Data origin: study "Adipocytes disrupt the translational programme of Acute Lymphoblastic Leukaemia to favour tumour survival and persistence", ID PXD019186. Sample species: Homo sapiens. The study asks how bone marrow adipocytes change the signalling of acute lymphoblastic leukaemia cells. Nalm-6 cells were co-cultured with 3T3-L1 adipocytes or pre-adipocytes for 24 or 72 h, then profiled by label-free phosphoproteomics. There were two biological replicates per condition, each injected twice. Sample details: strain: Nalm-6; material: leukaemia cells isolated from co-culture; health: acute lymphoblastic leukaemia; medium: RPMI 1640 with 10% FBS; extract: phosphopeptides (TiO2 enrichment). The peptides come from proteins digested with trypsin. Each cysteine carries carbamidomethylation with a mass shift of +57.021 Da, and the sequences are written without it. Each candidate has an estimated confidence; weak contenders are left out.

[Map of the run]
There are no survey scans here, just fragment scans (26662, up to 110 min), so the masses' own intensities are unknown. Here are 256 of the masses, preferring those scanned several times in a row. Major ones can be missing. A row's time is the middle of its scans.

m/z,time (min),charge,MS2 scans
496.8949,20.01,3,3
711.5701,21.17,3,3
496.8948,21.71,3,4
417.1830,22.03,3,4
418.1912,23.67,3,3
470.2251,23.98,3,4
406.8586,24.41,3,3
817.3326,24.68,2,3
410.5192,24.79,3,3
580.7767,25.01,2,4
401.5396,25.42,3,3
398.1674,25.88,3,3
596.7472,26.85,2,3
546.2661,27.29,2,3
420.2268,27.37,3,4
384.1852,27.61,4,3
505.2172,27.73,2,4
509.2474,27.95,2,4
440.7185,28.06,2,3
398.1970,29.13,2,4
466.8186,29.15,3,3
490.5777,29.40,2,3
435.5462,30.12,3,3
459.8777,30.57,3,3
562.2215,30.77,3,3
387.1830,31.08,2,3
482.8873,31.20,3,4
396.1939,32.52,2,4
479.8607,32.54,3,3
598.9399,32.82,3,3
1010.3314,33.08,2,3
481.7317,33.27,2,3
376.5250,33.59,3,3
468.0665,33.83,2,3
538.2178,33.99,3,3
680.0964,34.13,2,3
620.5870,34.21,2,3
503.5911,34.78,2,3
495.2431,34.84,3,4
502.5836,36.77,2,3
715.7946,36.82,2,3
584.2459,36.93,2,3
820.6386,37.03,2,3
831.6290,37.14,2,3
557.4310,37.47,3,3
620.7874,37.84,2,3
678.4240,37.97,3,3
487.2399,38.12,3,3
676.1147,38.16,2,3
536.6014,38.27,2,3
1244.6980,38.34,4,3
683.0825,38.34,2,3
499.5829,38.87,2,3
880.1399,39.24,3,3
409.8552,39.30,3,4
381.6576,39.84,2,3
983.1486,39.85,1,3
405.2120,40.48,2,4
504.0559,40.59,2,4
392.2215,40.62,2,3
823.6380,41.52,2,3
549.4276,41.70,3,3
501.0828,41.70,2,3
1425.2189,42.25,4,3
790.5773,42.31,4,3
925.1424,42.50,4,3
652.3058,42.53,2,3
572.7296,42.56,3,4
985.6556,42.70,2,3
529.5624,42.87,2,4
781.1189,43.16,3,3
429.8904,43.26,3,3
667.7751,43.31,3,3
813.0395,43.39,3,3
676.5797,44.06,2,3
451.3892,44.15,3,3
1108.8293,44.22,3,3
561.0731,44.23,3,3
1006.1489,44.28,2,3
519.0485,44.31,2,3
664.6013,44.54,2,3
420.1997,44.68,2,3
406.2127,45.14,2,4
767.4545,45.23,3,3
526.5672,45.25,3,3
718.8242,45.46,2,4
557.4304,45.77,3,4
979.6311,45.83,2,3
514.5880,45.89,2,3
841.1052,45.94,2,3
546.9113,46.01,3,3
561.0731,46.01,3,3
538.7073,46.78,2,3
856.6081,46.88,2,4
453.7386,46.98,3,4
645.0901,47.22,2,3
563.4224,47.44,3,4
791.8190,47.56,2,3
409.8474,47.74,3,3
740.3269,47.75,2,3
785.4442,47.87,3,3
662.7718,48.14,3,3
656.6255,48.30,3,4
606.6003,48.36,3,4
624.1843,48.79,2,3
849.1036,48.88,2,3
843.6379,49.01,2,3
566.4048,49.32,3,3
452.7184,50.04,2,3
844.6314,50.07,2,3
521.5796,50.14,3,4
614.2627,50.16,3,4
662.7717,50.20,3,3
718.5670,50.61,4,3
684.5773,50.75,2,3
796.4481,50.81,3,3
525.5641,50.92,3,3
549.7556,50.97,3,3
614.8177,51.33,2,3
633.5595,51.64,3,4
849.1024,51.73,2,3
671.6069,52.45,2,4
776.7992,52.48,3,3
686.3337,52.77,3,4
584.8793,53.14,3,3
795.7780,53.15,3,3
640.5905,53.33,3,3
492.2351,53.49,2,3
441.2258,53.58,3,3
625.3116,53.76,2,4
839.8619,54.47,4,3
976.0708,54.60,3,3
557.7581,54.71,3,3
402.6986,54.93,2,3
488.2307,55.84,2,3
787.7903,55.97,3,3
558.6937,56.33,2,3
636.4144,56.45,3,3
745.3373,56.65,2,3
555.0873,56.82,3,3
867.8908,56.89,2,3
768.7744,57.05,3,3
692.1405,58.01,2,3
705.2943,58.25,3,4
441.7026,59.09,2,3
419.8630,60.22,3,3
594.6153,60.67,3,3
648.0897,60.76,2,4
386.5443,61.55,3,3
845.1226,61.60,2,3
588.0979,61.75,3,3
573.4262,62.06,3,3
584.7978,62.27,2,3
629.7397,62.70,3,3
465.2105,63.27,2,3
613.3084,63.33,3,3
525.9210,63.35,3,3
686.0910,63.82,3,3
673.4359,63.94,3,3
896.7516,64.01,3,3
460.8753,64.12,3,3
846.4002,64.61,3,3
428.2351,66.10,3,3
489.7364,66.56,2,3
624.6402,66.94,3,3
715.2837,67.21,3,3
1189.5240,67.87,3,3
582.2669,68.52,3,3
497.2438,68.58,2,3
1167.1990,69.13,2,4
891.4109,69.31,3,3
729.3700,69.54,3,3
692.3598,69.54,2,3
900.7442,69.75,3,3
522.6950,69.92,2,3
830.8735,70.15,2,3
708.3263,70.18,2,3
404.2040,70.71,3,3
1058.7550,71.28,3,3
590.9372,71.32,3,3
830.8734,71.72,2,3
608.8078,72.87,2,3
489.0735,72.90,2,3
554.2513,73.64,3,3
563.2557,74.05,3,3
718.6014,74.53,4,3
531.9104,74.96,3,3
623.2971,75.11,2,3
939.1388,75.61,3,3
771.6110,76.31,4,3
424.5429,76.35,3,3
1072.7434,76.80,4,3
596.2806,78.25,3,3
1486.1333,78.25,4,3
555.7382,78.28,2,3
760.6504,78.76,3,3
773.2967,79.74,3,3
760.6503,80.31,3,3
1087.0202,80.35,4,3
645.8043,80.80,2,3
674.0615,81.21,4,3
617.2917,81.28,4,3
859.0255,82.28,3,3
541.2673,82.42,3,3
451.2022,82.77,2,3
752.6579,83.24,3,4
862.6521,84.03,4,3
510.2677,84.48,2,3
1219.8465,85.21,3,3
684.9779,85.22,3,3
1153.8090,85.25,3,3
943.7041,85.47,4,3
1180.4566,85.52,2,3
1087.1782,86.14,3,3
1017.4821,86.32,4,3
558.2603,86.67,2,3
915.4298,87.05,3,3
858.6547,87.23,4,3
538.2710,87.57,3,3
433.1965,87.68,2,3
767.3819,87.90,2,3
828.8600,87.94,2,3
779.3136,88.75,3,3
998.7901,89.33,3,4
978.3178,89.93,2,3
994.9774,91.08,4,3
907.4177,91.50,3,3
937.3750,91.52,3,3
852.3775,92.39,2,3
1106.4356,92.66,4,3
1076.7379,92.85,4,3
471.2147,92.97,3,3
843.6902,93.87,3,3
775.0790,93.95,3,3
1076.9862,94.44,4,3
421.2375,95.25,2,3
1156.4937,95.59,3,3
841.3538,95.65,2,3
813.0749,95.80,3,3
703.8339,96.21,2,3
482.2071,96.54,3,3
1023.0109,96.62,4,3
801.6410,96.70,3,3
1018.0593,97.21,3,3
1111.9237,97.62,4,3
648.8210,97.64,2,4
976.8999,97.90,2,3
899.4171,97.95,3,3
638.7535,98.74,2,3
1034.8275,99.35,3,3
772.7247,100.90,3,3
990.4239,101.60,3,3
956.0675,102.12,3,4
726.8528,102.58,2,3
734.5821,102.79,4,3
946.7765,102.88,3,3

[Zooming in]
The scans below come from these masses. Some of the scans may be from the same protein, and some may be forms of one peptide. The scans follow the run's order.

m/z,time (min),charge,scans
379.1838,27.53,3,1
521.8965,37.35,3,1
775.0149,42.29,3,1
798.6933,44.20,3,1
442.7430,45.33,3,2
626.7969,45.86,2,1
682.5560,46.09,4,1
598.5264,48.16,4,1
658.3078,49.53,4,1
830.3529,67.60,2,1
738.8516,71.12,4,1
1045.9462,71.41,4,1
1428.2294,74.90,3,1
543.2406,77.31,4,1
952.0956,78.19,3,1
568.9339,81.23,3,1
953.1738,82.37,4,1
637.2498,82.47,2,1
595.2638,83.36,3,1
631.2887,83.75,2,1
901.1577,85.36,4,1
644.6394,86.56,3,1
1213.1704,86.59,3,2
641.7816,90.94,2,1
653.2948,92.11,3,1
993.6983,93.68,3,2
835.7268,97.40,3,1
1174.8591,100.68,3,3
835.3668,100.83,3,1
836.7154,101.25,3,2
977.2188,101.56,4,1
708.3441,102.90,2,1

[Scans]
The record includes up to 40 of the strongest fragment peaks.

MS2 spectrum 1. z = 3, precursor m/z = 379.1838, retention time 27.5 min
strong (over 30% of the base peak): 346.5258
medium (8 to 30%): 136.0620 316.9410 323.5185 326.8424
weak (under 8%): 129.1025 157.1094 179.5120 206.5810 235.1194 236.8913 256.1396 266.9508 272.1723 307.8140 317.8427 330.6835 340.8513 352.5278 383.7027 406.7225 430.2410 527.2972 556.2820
Matched peaks: y1-H2O 157.11; b4-H3PO4++ 256.14; y2 272.17; y8+++ 323.52; precursor-H3PO4+++ 346.53; b7-H3PO4++ 383.70; y7++ 406.72; y4 430.24; y5 527.30
Hits:
1. S[Phospho]RERPSAPR: 0.99
Protein: NF-kappa-B-activating protein (NKAP, Q8N5F7)

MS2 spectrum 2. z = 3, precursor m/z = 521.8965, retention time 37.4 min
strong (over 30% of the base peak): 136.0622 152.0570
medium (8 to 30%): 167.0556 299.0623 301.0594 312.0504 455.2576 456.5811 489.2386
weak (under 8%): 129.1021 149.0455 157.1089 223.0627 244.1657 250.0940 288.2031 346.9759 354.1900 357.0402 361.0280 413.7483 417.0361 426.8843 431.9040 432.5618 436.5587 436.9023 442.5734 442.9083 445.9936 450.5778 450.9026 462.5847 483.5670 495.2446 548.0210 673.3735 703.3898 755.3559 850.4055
Matched peaks: -
Hits: no reliable match

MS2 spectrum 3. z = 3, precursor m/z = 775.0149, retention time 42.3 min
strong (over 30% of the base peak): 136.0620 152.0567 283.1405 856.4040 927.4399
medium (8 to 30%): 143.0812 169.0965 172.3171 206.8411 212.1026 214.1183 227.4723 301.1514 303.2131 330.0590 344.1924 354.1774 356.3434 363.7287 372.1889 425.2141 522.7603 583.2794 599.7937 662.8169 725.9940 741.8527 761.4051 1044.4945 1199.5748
Matched peaks: b2 143.08; GPG internal 212.10; b3 214.12; b4-H2O 283.14; b4 301.15; y2 303.21; a5 344.19; b5-H2O 354.18; b5 372.19; b6-H2O 425.21; y11++ 522.76; y13++ 599.79; y15-H3PO4++ 662.82; y17-H3PO4++ 741.85; y8 761.41; y20-H3PO4++ 856.40; y22-H3PO4++ 927.44; y11 1044.49
Hits:
1. AAASAAAASAASGS[Phospho]PGPGEGSAGGEKR: 0.85
Protein: Transcription intermediary factor 1-beta (TRIM28, Q13263)

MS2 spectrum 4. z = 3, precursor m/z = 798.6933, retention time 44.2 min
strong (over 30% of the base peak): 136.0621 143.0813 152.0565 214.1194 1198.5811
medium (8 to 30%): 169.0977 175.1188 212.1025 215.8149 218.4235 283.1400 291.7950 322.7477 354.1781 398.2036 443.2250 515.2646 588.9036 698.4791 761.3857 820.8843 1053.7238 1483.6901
Relative to scan 3, the neutral mass is about 71.04 Da heavier. Shared peaks include that scan's b2 and b3. Shifted by that mass: scan 3's b5 to 443.23 (b6 here).
Matched peaks: b2 143.08; y1 175.12; GPG internal 212.10; b3 214.12; b5-H2O 354.18; b6 443.23; y8 761.39; y19-H3PO4++ 820.88; y13 1198.58
Hits:
1. AAAASAAAASAASGS[Phospho]PGPGEGSAGGEKR: 0.60
2. AAAASAAAASAAS[Phospho]GSPGPGEGSAGGEKR: 0.15
3. AAAASAAAAS[Phospho]AASGSPGPGEGSAGGEKR: 0.15
Positional isomers that this scan does not fully resolve.
Protein: Transcription intermediary factor 1-beta (TRIM28, Q13263)

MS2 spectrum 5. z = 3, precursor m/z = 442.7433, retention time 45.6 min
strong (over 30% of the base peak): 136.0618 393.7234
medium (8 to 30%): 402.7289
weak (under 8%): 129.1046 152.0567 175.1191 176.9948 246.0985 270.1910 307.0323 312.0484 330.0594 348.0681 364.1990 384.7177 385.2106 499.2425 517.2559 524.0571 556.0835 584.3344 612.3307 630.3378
Matched peaks: -
Hits: none found

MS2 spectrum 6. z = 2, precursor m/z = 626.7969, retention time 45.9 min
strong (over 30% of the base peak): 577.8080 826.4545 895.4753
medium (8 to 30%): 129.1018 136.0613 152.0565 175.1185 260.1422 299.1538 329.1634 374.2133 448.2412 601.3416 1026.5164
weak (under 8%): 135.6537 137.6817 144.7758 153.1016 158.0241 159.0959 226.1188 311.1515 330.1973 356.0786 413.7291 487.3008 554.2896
Matched peaks: y1 175.12; PQ internal 226.12; b2 260.14; b3-H3PO4 329.16; y4 374.21; y8++ 413.73; y9-H3PO4++ 448.24; y5 487.30; precursor-H3PO4++ 577.81; y6 601.34; y8 826.45; y9-H3PO4 895.48; y10-H3PO4 1026.52
Hits:
1. KMS[Phospho]PQNIGAAR: 0.99
Protein: AT-rich interactive domain-containing protein 5B (ARID5B, Q14865)

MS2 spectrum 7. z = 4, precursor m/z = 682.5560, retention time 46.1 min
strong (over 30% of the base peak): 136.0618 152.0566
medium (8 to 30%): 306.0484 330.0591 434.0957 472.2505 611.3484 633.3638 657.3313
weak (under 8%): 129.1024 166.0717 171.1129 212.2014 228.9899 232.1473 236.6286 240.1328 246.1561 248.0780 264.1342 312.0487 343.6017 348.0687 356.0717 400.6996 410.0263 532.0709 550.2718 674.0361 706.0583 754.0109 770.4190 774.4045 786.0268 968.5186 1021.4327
Matched peaks: y4++ 236.63; b2-NH3 240.13; y2 246.16; y4 472.25; y6 657.33; y7 770.42; y9 968.52
Hits:
1. QKSS[Phospho]PVNNHHS[Phospho]PGQTPTLGQPEAR: 0.20
2. QKSS[Phospho]PVNNHHSPGQT[Phospho]PTLGQPEAR: 0.15
3. QKSSPVNNHHS[Phospho]PGQT[Phospho]PTLGQPEAR: 0.10
4. QKS[Phospho]SPVNNHHS[Phospho]PGQTPTLGQPEAR: 0.05
Positional isomers that this scan does not fully resolve.
Protein: Centrosomal protein of 170 kDa (CEP170, Q5SW79) (or a close relative), if the peptide is right

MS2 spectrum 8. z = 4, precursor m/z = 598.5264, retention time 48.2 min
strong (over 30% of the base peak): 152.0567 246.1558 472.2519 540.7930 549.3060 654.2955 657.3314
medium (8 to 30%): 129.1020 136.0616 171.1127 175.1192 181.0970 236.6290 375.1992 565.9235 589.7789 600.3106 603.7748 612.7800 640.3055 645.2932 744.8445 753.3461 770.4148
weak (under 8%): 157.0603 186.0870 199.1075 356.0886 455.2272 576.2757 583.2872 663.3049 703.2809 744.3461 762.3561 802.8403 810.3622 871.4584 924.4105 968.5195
Matched peaks: b2-H3PO4 157.06; LG internal 171.11; y1 175.12; TP-H2O internal 181.10; GQ internal 186.09; TP internal 199.11; y4++ 236.63; y2 246.16; y3 375.20; y4-NH3 455.23; y4 472.25; y5-NH3 583.29; y5 600.31; b12-H3PO4++ 612.78; y6-NH3 640.31; y6 657.33; b13-H3PO4++ 663.30; b13-H2O++ 703.28; b15-H3PO4++ 762.36; y7 770.41; y8 871.46; y9 968.52
Hits:
1. SS[Phospho]PVNNHHSPGQTPTLGQPEAR: 0.50
2. SSPVNNHHS[Phospho]PGQTPTLGQPEAR: 0.35
3. S[Phospho]SPVNNHHSPGQTPTLGQPEAR: 0.10
Positional isomers that this scan does not fully resolve.
Protein: Centrosomal protein of 170 kDa (CEP170, Q5SW79) (or a close relative)

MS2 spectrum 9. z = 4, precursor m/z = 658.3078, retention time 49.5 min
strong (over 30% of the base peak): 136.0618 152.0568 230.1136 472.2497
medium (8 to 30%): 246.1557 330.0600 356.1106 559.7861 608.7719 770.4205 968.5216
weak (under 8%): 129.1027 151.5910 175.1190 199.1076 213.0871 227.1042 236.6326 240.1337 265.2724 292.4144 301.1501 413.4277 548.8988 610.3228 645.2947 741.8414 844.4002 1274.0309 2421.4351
Matched peaks: y1 175.12; y4++ 236.63; b2 240.13; y2 246.16; y4 472.25; b6 610.32; y7 770.42; y9 968.52
Hits:
1. [Gln->pyro-Glu]-QKSSPVNNHHS[Phospho]PGQTPTLGQPEAR: 0.45
2. [Gln->pyro-Glu]-QKSSPVNNHHSPGQT[Phospho]PTLGQPEAR: 0.35
3. [Gln->pyro-Glu]-QKSS[Phospho]PVNNHHSPGQTPTLGQPEAR: 0.10
Positional isomers that this scan does not fully resolve.
Protein: Centrosomal protein of 170 kDa (CEP170, Q5SW79) (or a close relative)

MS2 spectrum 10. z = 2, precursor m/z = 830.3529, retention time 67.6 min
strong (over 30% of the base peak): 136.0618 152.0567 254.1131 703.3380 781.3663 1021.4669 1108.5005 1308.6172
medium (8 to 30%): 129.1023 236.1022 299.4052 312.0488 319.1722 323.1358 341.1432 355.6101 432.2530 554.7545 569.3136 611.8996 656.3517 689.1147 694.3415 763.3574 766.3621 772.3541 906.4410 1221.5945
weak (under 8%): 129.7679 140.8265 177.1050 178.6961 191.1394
Matched peaks: b3-H3PO4 254.11; y3 319.17; b4-H3PO4 341.14; y4 432.25; y10++ 554.75; y5 569.31; y6 656.35; y13++ 703.34; precursor-H3PO4++ 781.37; y8 906.44; y9 1021.47; y10 1108.50; y11 1221.59; y12 1308.62
Hits:
1. SS[Phospho]PSLSDSYSHLSGR: 0.85
2. S[Phospho]SPSLSDSYSHLSGR: 0.15
Positional isomers that this scan does not fully resolve.
Protein: GRB10-interacting GYF protein 1 (GIGYF1, O75420)

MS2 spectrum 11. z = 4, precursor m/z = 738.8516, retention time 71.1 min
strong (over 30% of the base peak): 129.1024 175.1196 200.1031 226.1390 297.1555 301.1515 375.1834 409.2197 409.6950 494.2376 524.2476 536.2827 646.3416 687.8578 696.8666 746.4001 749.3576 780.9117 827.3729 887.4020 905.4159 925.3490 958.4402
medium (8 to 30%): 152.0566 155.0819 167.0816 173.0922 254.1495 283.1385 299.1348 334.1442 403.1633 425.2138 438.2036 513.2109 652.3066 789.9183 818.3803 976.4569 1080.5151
Matched peaks: TA-H2O internal 155.08; TA internal 173.09; y1 175.12; AQ internal 200.10; QTA-H2O internal 283.14; QTA internal 301.15; y6++ 375.18; y3 409.22; y7-H3PO4++ 409.70; y4 524.25; b12++ 646.34; y5 652.31; b13-H2O++ 687.86; b13++ 696.87; b14++ 746.40; y6 749.36; b15-H2O++ 780.91; b15++ 789.92; y7-H3PO4 818.38; y8-H3PO4 905.42; y9-H3PO4 976.46
Hits:
1. KNQTALDALHAQTVSQTAASS[Phospho]PQDAYR: 0.90
Protein: Histone-lysine N-methyltransferase, H3 lysine-79 specific (DOT1L, Q8TEK3)

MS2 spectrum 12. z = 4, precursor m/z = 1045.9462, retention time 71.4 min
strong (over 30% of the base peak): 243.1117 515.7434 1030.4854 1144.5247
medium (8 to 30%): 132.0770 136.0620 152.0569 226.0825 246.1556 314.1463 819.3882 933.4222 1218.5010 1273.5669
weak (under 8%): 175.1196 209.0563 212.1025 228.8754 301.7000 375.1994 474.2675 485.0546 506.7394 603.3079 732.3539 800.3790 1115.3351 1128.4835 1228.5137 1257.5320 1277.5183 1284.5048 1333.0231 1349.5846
Matched peaks: y1 175.12; NP internal 212.10; b2-NH3 226.08; b2 243.11; y2 246.16; b3 314.15; y3 375.20; y4 474.27; y9-H2O++ 506.74; y9++ 515.74; y5 603.31; y6 732.35; y7 819.39; y8 933.42; y9 1030.49; y10 1144.52; y11 1273.57
Hits:
1. NQATSATSEKDNDDDQS[Phospho]DKGTYTIELENPNSEEVEAR: 0.15
2. NQATSATS[Phospho]EKDNDDDQSDKGTYTIELENPNSEEVEAR: 0.15
3. NQATS[Phospho]ATSEKDNDDDQSDKGTYTIELENPNSEEVEAR: 0.15
4. NQATSATSEKDNDDDQSDKGTYT[Phospho]IELENPNSEEVEAR: 0.10
Positional isomers that this scan does not fully resolve.
Protein: Centrosomal protein of 170 kDa (CEP170, Q5SW79), if the peptide is right

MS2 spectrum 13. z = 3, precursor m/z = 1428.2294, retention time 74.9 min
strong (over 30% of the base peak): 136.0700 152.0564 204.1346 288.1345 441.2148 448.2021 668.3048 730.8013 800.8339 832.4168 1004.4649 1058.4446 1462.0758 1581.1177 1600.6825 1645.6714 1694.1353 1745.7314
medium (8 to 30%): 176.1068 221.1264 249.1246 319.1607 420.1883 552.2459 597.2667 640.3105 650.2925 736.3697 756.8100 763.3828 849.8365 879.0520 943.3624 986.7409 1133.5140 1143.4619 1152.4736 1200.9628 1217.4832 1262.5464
Matched peaks: y2 204.13; a2 221.13; b2 249.12; b3-H2O 288.13; y3 319.16; GYQA internal 420.19; y4 448.20; b5 597.27; a6 640.31; b6-H2O 650.29; b6 668.30; b7-H2O 763.38; y7 832.42; y15-H3PO4++ 849.84; y9 1004.46; y10 1133.51; y11 1262.55
Hits:
1. FTGYQAIQQQSSSETEGEGGNTADAS[Phospho]S[Phospho]EEEGDRVEEDGK: 0.20
2. FTGYQAIQQQS[Phospho]SSETEGEGGNTADASS[Phospho]EEEGDRVEEDGK: 0.05
3. FTGYQAIQQQSS[Phospho]SETEGEGGNTADASS[Phospho]EEEGDRVEEDGK: 0.05
4. FTGYQAIQQQSSS[Phospho]ETEGEGGNTADASS[Phospho]EEEGDRVEEDGK: 0.05
Positional isomers that this scan does not fully resolve.
Protein: Hepatoma-derived growth factor-related protein 3 (HDGFL3, Q9Y3E1), if the peptide is right

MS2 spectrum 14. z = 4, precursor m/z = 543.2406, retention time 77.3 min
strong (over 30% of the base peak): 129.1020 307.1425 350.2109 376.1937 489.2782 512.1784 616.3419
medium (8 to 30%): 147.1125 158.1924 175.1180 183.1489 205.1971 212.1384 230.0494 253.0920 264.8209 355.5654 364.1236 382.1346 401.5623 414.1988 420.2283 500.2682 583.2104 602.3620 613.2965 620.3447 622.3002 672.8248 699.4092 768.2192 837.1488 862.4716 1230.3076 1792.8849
Matched peaks: y1-H2O 129.10; y1 147.11; b2-H2O 212.14; y2 307.14; EDH-H2O internal 364.12; EDH internal 382.13; b4-H3PO4 414.20; y3 420.23; y8++ 500.27; b4 512.18; b5 583.21; y10-H2O++ 613.30; y5 620.34; y10++ 622.30; y11++ 672.82; y7 862.47
Hits:
1. KTS[Phospho]DANETEDHLESLICK: 0.50
2. KT[Phospho]SDANETEDHLESLICK: 0.50
Positional isomers that this scan does not fully resolve.
Protein: Nuclear cap-binding protein subunit 1 (NCBP1, Q09161)

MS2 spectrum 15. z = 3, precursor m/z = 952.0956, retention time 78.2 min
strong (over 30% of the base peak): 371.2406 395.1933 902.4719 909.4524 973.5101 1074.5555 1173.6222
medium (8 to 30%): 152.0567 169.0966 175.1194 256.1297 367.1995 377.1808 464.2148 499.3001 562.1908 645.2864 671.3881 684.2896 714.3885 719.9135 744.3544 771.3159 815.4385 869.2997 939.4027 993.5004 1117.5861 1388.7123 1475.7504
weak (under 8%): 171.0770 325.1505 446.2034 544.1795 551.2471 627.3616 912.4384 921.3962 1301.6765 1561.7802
Matched peaks: PA internal 169.10; y1 175.12; SPA internal 256.13; y3 371.24; b4-H3PO4 395.19; y4 499.30; b5-H2O 562.19; y5 627.36; b7-H3PO4 684.29; y6 714.39; b8-H3PO4 771.32; y7 815.44; b8 869.30; y8 902.47; y18++ 909.45; b10-H3PO4 939.40; y9 973.51; y20++ 993.50; y10 1074.56; y11 1173.62; y12 1301.68; y13 1388.71; y14 1475.75
Hits:
1. [Gln->pyro-Glu]-QLS[Phospho]TSSDSPAPASSSSQVTASTSQQPVR: 0.55
2. [Gln->pyro-Glu]-QLST[Phospho]SSDSPAPASSSSQVTASTSQQPVR: 0.15
3. [Gln->pyro-Glu]-QLSTSSDS[Phospho]PAPASSSSQVTASTSQQPVR: 0.15
4. [Gln->pyro-Glu]-QLSTS[Phospho]SDSPAPASSSSQVTASTSQQPVR: 0.10
Positional isomers that this scan does not fully resolve.
Protein: KAT8 regulatory NSL complex subunit 1 (KANSL1, Q7Z3B3)

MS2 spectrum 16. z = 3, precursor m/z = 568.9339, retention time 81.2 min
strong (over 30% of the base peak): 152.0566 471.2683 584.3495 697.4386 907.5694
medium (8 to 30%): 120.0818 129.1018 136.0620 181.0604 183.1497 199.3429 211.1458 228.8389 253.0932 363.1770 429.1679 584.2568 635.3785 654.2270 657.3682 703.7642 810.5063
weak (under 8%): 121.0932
Matched peaks: PL-CO internal 183.15; PL internal 211.15; PQH internal 363.18; y4 471.27; y5 584.35; y11++ 635.38; y6 697.44; y7 810.51; y8 907.57
Hits:
1. S[Phospho]ST[Phospho]PQHPLLLAQPR: 0.40
2. SS[Phospho]T[Phospho]PQHPLLLAQPR: 0.35
3. S[Phospho]S[Phospho]TPQHPLLLAQPR: 0.15
Positional isomers that this scan does not fully resolve.
Protein: Histone-lysine N-methyltransferase, H3 lysine-79 specific (DOT1L, Q8TEK3)

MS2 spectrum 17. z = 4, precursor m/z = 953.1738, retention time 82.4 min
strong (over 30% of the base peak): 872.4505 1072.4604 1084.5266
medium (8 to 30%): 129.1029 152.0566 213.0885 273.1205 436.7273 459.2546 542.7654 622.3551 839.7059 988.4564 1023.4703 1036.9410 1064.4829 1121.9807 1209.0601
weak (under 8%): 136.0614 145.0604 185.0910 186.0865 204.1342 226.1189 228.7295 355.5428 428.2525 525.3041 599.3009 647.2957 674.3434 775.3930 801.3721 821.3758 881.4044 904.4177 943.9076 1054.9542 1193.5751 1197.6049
Matched peaks: y1-H2O 129.10; SG internal 145.06; PS internal 185.09; GQ internal 186.09; y2 204.13; PD internal 213.09; SGQ internal 273.12; y9++ 436.73; y5 459.25; y11++ 542.77; y12++ 599.30; y7 674.34; y8 775.39; y9 872.45; b16-H3PO4++ 943.91; b18-H3PO4++ 1036.94; b19-H3PO4++ 1072.46; y11 1084.53; b20-H3PO4++ 1121.98; y12 1197.60
Hits:
1. KYTLENKEEGS[Phospho]LS[Phospho]DTEADAVSGQLPDPTTNPSAGK: 0.15
2. KY[Phospho]TLENKEEGSLS[Phospho]DTEADAVSGQLPDPTTNPSAGK: 0.10
3. KY[Phospho]TLENKEEGS[Phospho]LSDTEADAVSGQLPDPTTNPSAGK: 0.10
4. KYT[Phospho]LENKEEGS[Phospho]LSDTEADAVSGQLPDPTTNPSAGK: 0.10
Positional isomers that this scan does not fully resolve.
Protein: Leucine-rich repeat-containing protein 47 (LRRC47, Q8N1G4), if the peptide is right

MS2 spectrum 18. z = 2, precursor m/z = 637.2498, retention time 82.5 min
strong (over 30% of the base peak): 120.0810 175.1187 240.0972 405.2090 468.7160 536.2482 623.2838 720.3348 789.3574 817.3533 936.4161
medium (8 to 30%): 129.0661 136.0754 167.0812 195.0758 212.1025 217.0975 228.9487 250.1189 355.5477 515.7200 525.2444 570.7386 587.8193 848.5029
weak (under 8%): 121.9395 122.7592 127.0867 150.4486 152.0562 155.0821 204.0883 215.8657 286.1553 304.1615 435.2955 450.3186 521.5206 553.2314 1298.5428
Matched peaks: Imm-F 120.08; y1 175.12; a2 212.10; b2 240.10; y2 304.16; y3 405.21; y8-H3PO4++ 468.72; y4 536.25; y5 623.28; y6 720.33; y7-H3PO4 789.36; y8-H3PO4 936.42
Hits:
1. [Gln->pyro-Glu]-QQFS[Phospho]PSMTER: 0.99
Protein: E3 ubiquitin-protein ligase DTX3L (DTX3L, Q8TDB6)

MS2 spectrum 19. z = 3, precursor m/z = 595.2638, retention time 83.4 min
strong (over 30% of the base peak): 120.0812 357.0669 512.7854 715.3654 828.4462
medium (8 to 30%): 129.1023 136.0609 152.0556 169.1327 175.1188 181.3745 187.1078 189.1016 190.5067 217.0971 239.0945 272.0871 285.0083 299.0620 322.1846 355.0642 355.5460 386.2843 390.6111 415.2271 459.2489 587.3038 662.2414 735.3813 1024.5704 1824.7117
Matched peaks: Imm-F 120.08; y1 175.12; b3-H3PO4 272.09; y2 322.18; y3 459.25; y8++ 512.79; y4 587.30; b6-H3PO4 662.24; y5 715.37; y6 828.45; y8 1024.57
Hits:
1. SDS[Phospho]FENPVLQQHFR: 0.55
2. S[Phospho]DSFENPVLQQHFR: 0.45
Positional isomers that this scan does not fully resolve.
Protein: X-ray repair cross-complementing protein 6 (XRCC6, P12956)

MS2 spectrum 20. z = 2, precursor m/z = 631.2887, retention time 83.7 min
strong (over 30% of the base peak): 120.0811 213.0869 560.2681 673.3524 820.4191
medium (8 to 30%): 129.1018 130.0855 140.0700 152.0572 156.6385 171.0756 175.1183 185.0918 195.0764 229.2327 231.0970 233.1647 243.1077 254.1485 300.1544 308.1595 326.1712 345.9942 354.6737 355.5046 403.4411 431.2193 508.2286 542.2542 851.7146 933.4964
Matched peaks: -
Hits: unassigned

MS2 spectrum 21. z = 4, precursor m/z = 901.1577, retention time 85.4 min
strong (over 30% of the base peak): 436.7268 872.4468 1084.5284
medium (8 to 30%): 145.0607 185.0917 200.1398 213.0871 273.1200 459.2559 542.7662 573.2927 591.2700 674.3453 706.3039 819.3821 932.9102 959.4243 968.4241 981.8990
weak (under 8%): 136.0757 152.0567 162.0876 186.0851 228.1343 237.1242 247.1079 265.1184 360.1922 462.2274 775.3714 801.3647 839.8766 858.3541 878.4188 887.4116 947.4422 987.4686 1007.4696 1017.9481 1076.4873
Matched peaks: Imm-Y 136.08; SG internal 145.06; PS internal 185.09; GQ internal 186.09; PD internal 213.09; a2 237.12; b2-H2O 247.11; b2 265.12; SGQ internal 273.12; b3-H2O 360.19; y9++ 436.73; y5 459.26; y11++ 542.77; y6 573.29; y7 674.35; b15-H3PO4++ 839.88; y9 872.45; b7 878.42; b17-H3PO4++ 932.91; b18-H3PO4++ 968.42; b17++ 981.90; y10 987.47; b8 1007.47; b19-H3PO4++ 1017.95; y11 1084.53
Hits:
1. YTLENKEEGS[Phospho]LSDTEADAVSGQLPDPTTNPSAGK: 0.40
2. YTLENKEEGSLS[Phospho]DTEADAVSGQLPDPTTNPSAGK: 0.35
3. YTLENKEEGSLSDT[Phospho]EADAVSGQLPDPTTNPSAGK: 0.15
Positional isomers that this scan does not fully resolve.
Protein: Leucine-rich repeat-containing protein 47 (LRRC47, Q8N1G4)

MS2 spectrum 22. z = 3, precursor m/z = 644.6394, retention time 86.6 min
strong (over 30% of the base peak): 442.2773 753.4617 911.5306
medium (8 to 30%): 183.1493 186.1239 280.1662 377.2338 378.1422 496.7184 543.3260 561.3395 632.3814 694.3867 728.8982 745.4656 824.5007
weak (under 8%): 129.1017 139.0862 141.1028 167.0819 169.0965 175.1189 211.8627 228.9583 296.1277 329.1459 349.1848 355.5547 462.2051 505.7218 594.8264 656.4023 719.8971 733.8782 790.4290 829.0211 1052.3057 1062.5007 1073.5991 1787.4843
Matched peaks: AP-CO internal 141.10; b2-H3PO4 167.08; AP internal 169.10; y1 175.12; b3-H3PO4 280.17; y7++ 377.23; b3 378.14; y4 442.28; b8-H3PO4++ 462.21; b9-H3PO4++ 505.72; y5 543.33; y6 656.40; y13++ 694.39; y14-H3PO4++ 728.90; y7 753.46; y8 824.50; y9 911.53
Hits:
1. S[Phospho]PIS[Phospho]PELHSAPLTPVAR: 0.99
Protein: KAT8 regulatory NSL complex subunit 1 (KANSL1, Q7Z3B3)

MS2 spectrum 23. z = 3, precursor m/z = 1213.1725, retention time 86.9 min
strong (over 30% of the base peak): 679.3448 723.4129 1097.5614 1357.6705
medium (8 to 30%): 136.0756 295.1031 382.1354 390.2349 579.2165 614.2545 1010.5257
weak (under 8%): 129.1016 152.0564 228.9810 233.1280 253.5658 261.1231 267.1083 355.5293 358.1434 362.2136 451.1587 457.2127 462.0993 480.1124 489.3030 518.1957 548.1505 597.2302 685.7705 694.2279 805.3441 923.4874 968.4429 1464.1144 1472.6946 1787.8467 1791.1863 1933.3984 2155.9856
Matched peaks: y1-H2O 129.10; Imm-Y 136.08; PY-CO internal 233.13; PY internal 261.12; PME internal 358.14; y7++ 362.21; y4 390.23; PMEV internal 457.21; b5-NH3 480.11; y5 489.30; b7-H3PO4 614.25; y13++ 679.34; b7-H2O 694.23; y7 723.41; y9 923.49; y19++ 968.44; y10 1010.53; y11 1097.56; y13 1357.67; y14 1472.69; y21 2155.99
Hits:
1. QGS[Phospho]GSSQPMEVQEGYGFGSGDDPYSSAEPHVSGVK: 0.55
2. QGSGS[Phospho]SQPMEVQEGYGFGSGDDPYSSAEPHVSGVK: 0.30
3. QGSGSS[Phospho]QPMEVQEGYGFGSGDDPYSSAEPHVSGVK: 0.05
Positional isomers that this scan does not fully resolve.
Protein: Transcription intermediary factor 1-beta (TRIM28, Q13263)

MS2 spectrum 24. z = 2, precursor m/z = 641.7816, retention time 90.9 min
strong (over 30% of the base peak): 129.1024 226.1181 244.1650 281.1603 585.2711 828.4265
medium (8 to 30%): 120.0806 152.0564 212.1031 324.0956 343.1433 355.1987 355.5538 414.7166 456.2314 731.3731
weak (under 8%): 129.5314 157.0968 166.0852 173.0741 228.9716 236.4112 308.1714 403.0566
Matched peaks: a2 129.10; b2 157.10; PN internal 212.10; b3-H3PO4 226.12; y2 244.17; b3 324.10; MPN internal 343.14; y3-H2O 355.20; y7++ 414.72; PNMLE internal 585.27; y6 731.37; y7 828.43
Hits:
1. GVS[Phospho]MPNMLEPK: 0.99
Protein: Actin-binding LIM protein 1 (ABLIM1, O14639)

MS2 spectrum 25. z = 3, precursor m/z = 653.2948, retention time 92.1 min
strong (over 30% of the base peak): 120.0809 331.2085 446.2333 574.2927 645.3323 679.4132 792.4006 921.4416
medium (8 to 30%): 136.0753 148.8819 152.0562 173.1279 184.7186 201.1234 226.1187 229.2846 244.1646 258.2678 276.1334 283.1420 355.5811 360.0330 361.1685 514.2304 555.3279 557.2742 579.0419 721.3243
Matched peaks: Imm-F 120.08; Imm-Y 136.08; a2 173.13; b2 201.12; PQ internal 226.12; y3 331.21; y4 446.23; y5-NH3 557.27; y5 574.29; y7 792.40; y8 921.44
Hits:
1. LSPPYSS[Phospho]PQEFAQDVGR: 0.60
2. LSPPYS[Phospho]SPQEFAQDVGR: 0.20
3. LS[Phospho]PPYSSPQEFAQDVGR: 0.05
Positional isomers that this scan does not fully resolve.
Protein: Transcription intermediary factor 1-beta (TRIM28, Q13263)

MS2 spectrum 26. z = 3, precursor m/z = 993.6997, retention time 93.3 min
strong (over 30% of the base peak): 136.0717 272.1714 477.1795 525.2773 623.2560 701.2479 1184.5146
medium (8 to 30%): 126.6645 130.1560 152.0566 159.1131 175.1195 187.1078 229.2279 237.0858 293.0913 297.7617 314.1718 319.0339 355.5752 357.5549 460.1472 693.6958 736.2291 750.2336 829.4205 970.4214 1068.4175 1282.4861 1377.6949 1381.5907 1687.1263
Matched peaks: VS-CO internal 159.11; y1 175.12; VS internal 187.11; y2 272.17; VVD internal 314.17; y5-H3PO4 525.28; y5 623.26; b11++ 693.70; b12-H3PO4++ 701.25; b12++ 750.23; y9-H3PO4 970.42; y9 1068.42; y11-H3PO4 1184.51; y11 1282.49; y12 1381.59
Hits:
1. YDS[Phospho]DGEKS[Phospho]DDNLVVDVSNEDPSS[Phospho]PR: 0.70
2. Y[Phospho]DS[Phospho]DGEKSDDNLVVDVSNEDPSS[Phospho]PR: 0.10
3. YDS[Phospho]DGEKS[Phospho]DDNLVVDVSNEDPS[Phospho]SPR: 0.05
Positional isomers that this scan does not fully resolve.
Protein: Transducin-like enhancer protein 4 (TLE4, Q04727)

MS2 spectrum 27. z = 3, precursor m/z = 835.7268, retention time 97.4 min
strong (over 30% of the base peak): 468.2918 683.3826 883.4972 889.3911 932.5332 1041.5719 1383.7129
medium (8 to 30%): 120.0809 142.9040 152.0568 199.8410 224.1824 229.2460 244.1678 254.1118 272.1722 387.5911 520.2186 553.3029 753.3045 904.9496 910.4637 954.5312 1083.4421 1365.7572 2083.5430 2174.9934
Matched peaks: Imm-F 120.08; y2 272.17; y4 468.29; y6 683.38; y8 883.50; y9 954.53; y10 1041.57; y14 1383.71
Hits:
1. S[Phospho]SFSFSAGTAVPSSASASLSQPVPR: 0.30
2. SSFS[Phospho]FSAGTAVPSSASASLSQPVPR: 0.20
3. SS[Phospho]FSFSAGTAVPSSASASLSQPVPR: 0.20
4. SSFSFS[Phospho]AGTAVPSSASASLSQPVPR: 0.15
Positional isomers that this scan does not fully resolve.
Protein: Lysine-specific demethylase RSBN1L (RSBN1L, Q6PCB5)

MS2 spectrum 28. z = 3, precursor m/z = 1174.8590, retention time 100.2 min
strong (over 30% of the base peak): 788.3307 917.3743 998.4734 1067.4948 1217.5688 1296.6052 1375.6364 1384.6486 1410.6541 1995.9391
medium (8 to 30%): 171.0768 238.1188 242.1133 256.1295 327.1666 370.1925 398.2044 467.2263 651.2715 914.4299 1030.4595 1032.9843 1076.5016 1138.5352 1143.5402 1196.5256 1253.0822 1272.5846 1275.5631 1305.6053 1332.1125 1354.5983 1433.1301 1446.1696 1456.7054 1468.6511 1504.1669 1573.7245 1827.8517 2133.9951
Matched peaks: b2-H2O 171.08; APS-H2O internal 238.12; b3-H2O 242.11; APS internal 256.13; APSA internal 327.17; PSAAA internal 398.20; y5 651.27; y6 788.33; y17++ 914.43; y7 917.37; y19++ 998.47; y8 1030.46; y20-H3PO4++ 1032.98; y21-H3PO4++ 1076.50; y9 1143.54; y23++ 1196.53; y10 1272.58; y25++ 1275.56; y27-H3PO4++ 1305.61; y27++ 1354.60; y29-H3PO4++ 1384.65; y12 1456.71; y17 1827.85; y19 1995.94
Hits:
1. STAPSAAASASASAAASS[Phospho]PAGGGAEALELLEHCGVCR: 0.90
Protein: Transcription intermediary factor 1-beta (TRIM28, Q13263)

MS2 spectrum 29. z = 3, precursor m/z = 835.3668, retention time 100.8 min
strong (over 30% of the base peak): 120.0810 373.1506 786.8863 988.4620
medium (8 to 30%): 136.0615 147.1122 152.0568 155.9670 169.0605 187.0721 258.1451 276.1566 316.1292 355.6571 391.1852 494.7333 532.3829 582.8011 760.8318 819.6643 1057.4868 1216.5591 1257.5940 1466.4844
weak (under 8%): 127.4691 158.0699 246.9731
Matched peaks: Imm-F 120.08; y1 147.11; b2-H2O 169.06; b2 187.07; y2-H2O 258.15; y2 276.16; b3-H2O 316.13; b4-H2O 373.15; y3 391.19; y8++ 494.73; y14-H3PO4++ 786.89; y8 988.46; y18++ 1057.49; y11-H3PO4 1257.59
Hits:
1. EGFGLSENPFASLS[Phospho]PDEQKDEK: 0.80
2. EGFGLSENPFAS[Phospho]LSPDEQKDEK: 0.10
Positional isomers that this scan does not fully resolve.
Protein: Nucleoporin NUP42 (NUP42, O15504)

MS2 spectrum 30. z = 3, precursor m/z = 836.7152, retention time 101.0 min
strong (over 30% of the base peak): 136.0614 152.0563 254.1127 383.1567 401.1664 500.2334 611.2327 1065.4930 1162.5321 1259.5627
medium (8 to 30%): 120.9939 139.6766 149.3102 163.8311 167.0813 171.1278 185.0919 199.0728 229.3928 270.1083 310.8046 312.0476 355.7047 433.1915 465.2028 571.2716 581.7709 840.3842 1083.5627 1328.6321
Matched peaks: b2-H2O 167.08; b2 185.09; b3-H2O 254.11; b4-H2O 383.16; b4 401.17; b5 500.23; b6 571.27; y11++ 581.77; y10 1065.49; y11 1162.53; y13-H3PO4 1328.63
Hits:
1. [Acetyl]-AASEVAGVVANAPS[Phospho]PPESSSLCASK: 0.90
Protein: RING finger protein 214 (RNF214, Q8ND24)

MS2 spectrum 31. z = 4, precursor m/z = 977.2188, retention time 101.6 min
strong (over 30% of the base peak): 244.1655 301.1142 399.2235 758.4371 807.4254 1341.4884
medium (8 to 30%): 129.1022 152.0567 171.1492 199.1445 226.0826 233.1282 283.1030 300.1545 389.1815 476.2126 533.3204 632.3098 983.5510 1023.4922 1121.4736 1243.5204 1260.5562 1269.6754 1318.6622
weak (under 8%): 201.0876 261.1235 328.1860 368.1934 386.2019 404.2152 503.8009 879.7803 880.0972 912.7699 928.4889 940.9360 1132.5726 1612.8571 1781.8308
Matched peaks: y1-H2O 129.10; b2-H2O 226.08; PY-CO internal 233.13; PY internal 261.12; b3-H2O 283.10; b3 301.11; y4-H2O 386.20; PYQ internal 389.18; y4 404.22; PYQS internal 476.21; y12++ 632.31; y7 758.44; y15++ 807.43; y18-H3PO4++ 928.49; y10 983.55; y21-H3PO4++ 1132.57; y25-H3PO4++ 1318.66
Hits:
1. ENGLPYQSPSVPGSMKLS[Phospho]PQDPRPLS[Phospho]PGALQLAGEK: 0.60
2. ENGLPYQSPSVPGS[Phospho]MKLSPQDPRPLS[Phospho]PGALQLAGEK: 0.15
3. ENGLPYQS[Phospho]PSVPGSMKLSPQDPRPLS[Phospho]PGALQLAGEK: 0.10
Positional isomers that this scan does not fully resolve.
Protein: Histone-lysine N-methyltransferase, H3 lysine-79 specific (DOT1L, Q8TEK3)

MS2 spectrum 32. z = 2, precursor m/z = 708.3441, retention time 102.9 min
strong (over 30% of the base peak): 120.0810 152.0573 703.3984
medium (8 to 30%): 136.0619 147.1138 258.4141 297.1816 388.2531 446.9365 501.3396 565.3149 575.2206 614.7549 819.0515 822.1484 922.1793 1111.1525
Matched peaks: Imm-F 120.08; y1 147.11; y4 388.25; y5 501.34; y11-H3PO4++ 565.31; y7 703.40
Hits:
1. STFS[Phospho]PISDIGLAK: 0.90
Protein: Histone-lysine N-methyltransferase, H3 lysine-79 specific (DOT1L, Q8TEK3)

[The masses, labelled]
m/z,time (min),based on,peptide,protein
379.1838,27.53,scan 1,S[Phospho]RERPSAPR,NKAP
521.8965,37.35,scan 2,unassigned,-
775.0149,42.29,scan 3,AAASAAAASAASGS[Phospho]PGPGEGSAGGEKR,TRIM28
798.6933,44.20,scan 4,AAAASAAAASAASGS[Phospho]PGPGEGSAGGEKR (site uncertain),TRIM28
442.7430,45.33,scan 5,unassigned,-
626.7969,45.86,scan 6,KMS[Phospho]PQNIGAAR,ARID5B
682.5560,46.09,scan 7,QKSS[Phospho]PVNNHHS[Phospho]PGQTPTLGQPEAR (only a guess),"CEP170 (or a close relative), if the peptide is right"
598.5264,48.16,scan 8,SS[Phospho]PVNNHHSPGQTPTLGQPEAR (site uncertain),CEP170 (or a close relative)
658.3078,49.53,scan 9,[Gln->pyro-Glu]-QKSSPVNNHHS[Phospho]PGQTPTLGQPEAR (site uncertain),CEP170 (or a close relative)
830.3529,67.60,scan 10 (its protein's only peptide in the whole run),SS[Phospho]PSLSDSYSHLSGR (site uncertain),GIGYF1 (rests on one peptide)
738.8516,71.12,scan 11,KNQTALDALHAQTVSQTAASS[Phospho]PQDAYR,DOT1L
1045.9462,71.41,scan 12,NQATSATSEKDNDDDQS[Phospho]DKGTYTIELENPNSEEVEAR (only a guess),"CEP170, if the peptide is right"
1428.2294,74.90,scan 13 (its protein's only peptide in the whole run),FTGYQAIQQQSSSETEGEGGNTADAS[Phospho]S[Phospho]EEEGDRVEEDGK (only a guess),"HDGFL3, if the peptide is right (rests on one peptide)"
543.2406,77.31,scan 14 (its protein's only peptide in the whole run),KTS[Phospho]DANETEDHLESLICK (site uncertain),NCBP1 (rests on one peptide)
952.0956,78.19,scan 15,[Gln->pyro-Glu]-QLS[Phospho]TSSDSPAPASSSSQVTASTSQQPVR (site uncertain),KANSL1
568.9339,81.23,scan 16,S[Phospho]ST[Phospho]PQHPLLLAQPR (site uncertain),DOT1L
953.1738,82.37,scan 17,KYTLENKEEGS[Phospho]LS[Phospho]DTEADAVSGQLPDPTTNPSAGK (only a guess),"LRRC47, if the peptide is right"
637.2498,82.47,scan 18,[Gln->pyro-Glu]-QQFS[Phospho]PSMTER,DTX3L
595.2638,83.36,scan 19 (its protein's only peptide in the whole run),SDS[Phospho]FENPVLQQHFR (site uncertain),XRCC6 (rests on one peptide)
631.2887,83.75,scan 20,unassigned,-
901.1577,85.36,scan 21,YTLENKEEGS[Phospho]LSDTEADAVSGQLPDPTTNPSAGK (site uncertain),LRRC47
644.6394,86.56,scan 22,S[Phospho]PIS[Phospho]PELHSAPLTPVAR,KANSL1
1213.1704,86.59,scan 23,QGS[Phospho]GSSQPMEVQEGYGFGSGDDPYSSAEPHVSGVK (site uncertain),TRIM28
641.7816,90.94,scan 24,GVS[Phospho]MPNMLEPK,ABLIM1
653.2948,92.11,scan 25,LSPPYSS[Phospho]PQEFAQDVGR (site uncertain),TRIM28
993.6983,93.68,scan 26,YDS[Phospho]DGEKS[Phospho]DDNLVVDVSNEDPSS[Phospho]PR (site uncertain),TLE4
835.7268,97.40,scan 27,S[Phospho]SFSFSAGTAVPSSASASLSQPVPR (site uncertain),RSBN1L
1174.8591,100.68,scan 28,STAPSAAASASASAAASS[Phospho]PAGGGAEALELLEHCGVCR,TRIM28
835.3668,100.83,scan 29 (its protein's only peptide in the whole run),EGFGLSENPFASLS[Phospho]PDEQKDEK (site uncertain),NUP42 (rests on one peptide)
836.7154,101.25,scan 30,[Acetyl]-AASEVAGVVANAPS[Phospho]PPESSSLCASK,RNF214
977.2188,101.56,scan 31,ENGLPYQSPSVPGSMKLS[Phospho]PQDPRPLS[Phospho]PGALQLAGEK (site uncertain),DOT1L
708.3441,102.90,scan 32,STFS[Phospho]PISDIGLAK,DOT1L

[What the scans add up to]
- Scans 3, 4, 23, 25 and 28: 5 peptides of Transcription intermediary factor 1-beta (TRIM28, Q13263). These scans cover residues 5-69, 435-469 and 751-767 of its 835 residues.
- Scans 8 and 9: 2 peptides of Centrosomal protein of 170 kDa (CEP170, Q5SW79). These scans cover residues 1519-1542 of its 1584 residues. Each could also come from a close relative. Scans 7 and 12 may belong here too.
- Scans 11, 16, 31 and 32: 4 peptides of Histone-lysine N-methyltransferase, H3 lysine-79 specific (DOT1L, Q8TEK3). These scans cover residues 428-454, 809-844, 982-995 and 1243-1255 of its 1537 residues.
- Scans 15 and 22: 2 peptides of KAT8 regulatory NSL complex subunit 1 (KANSL1, Q7Z3B3). These scans cover residues 825-852 and 991-1007 of its 1105 residues.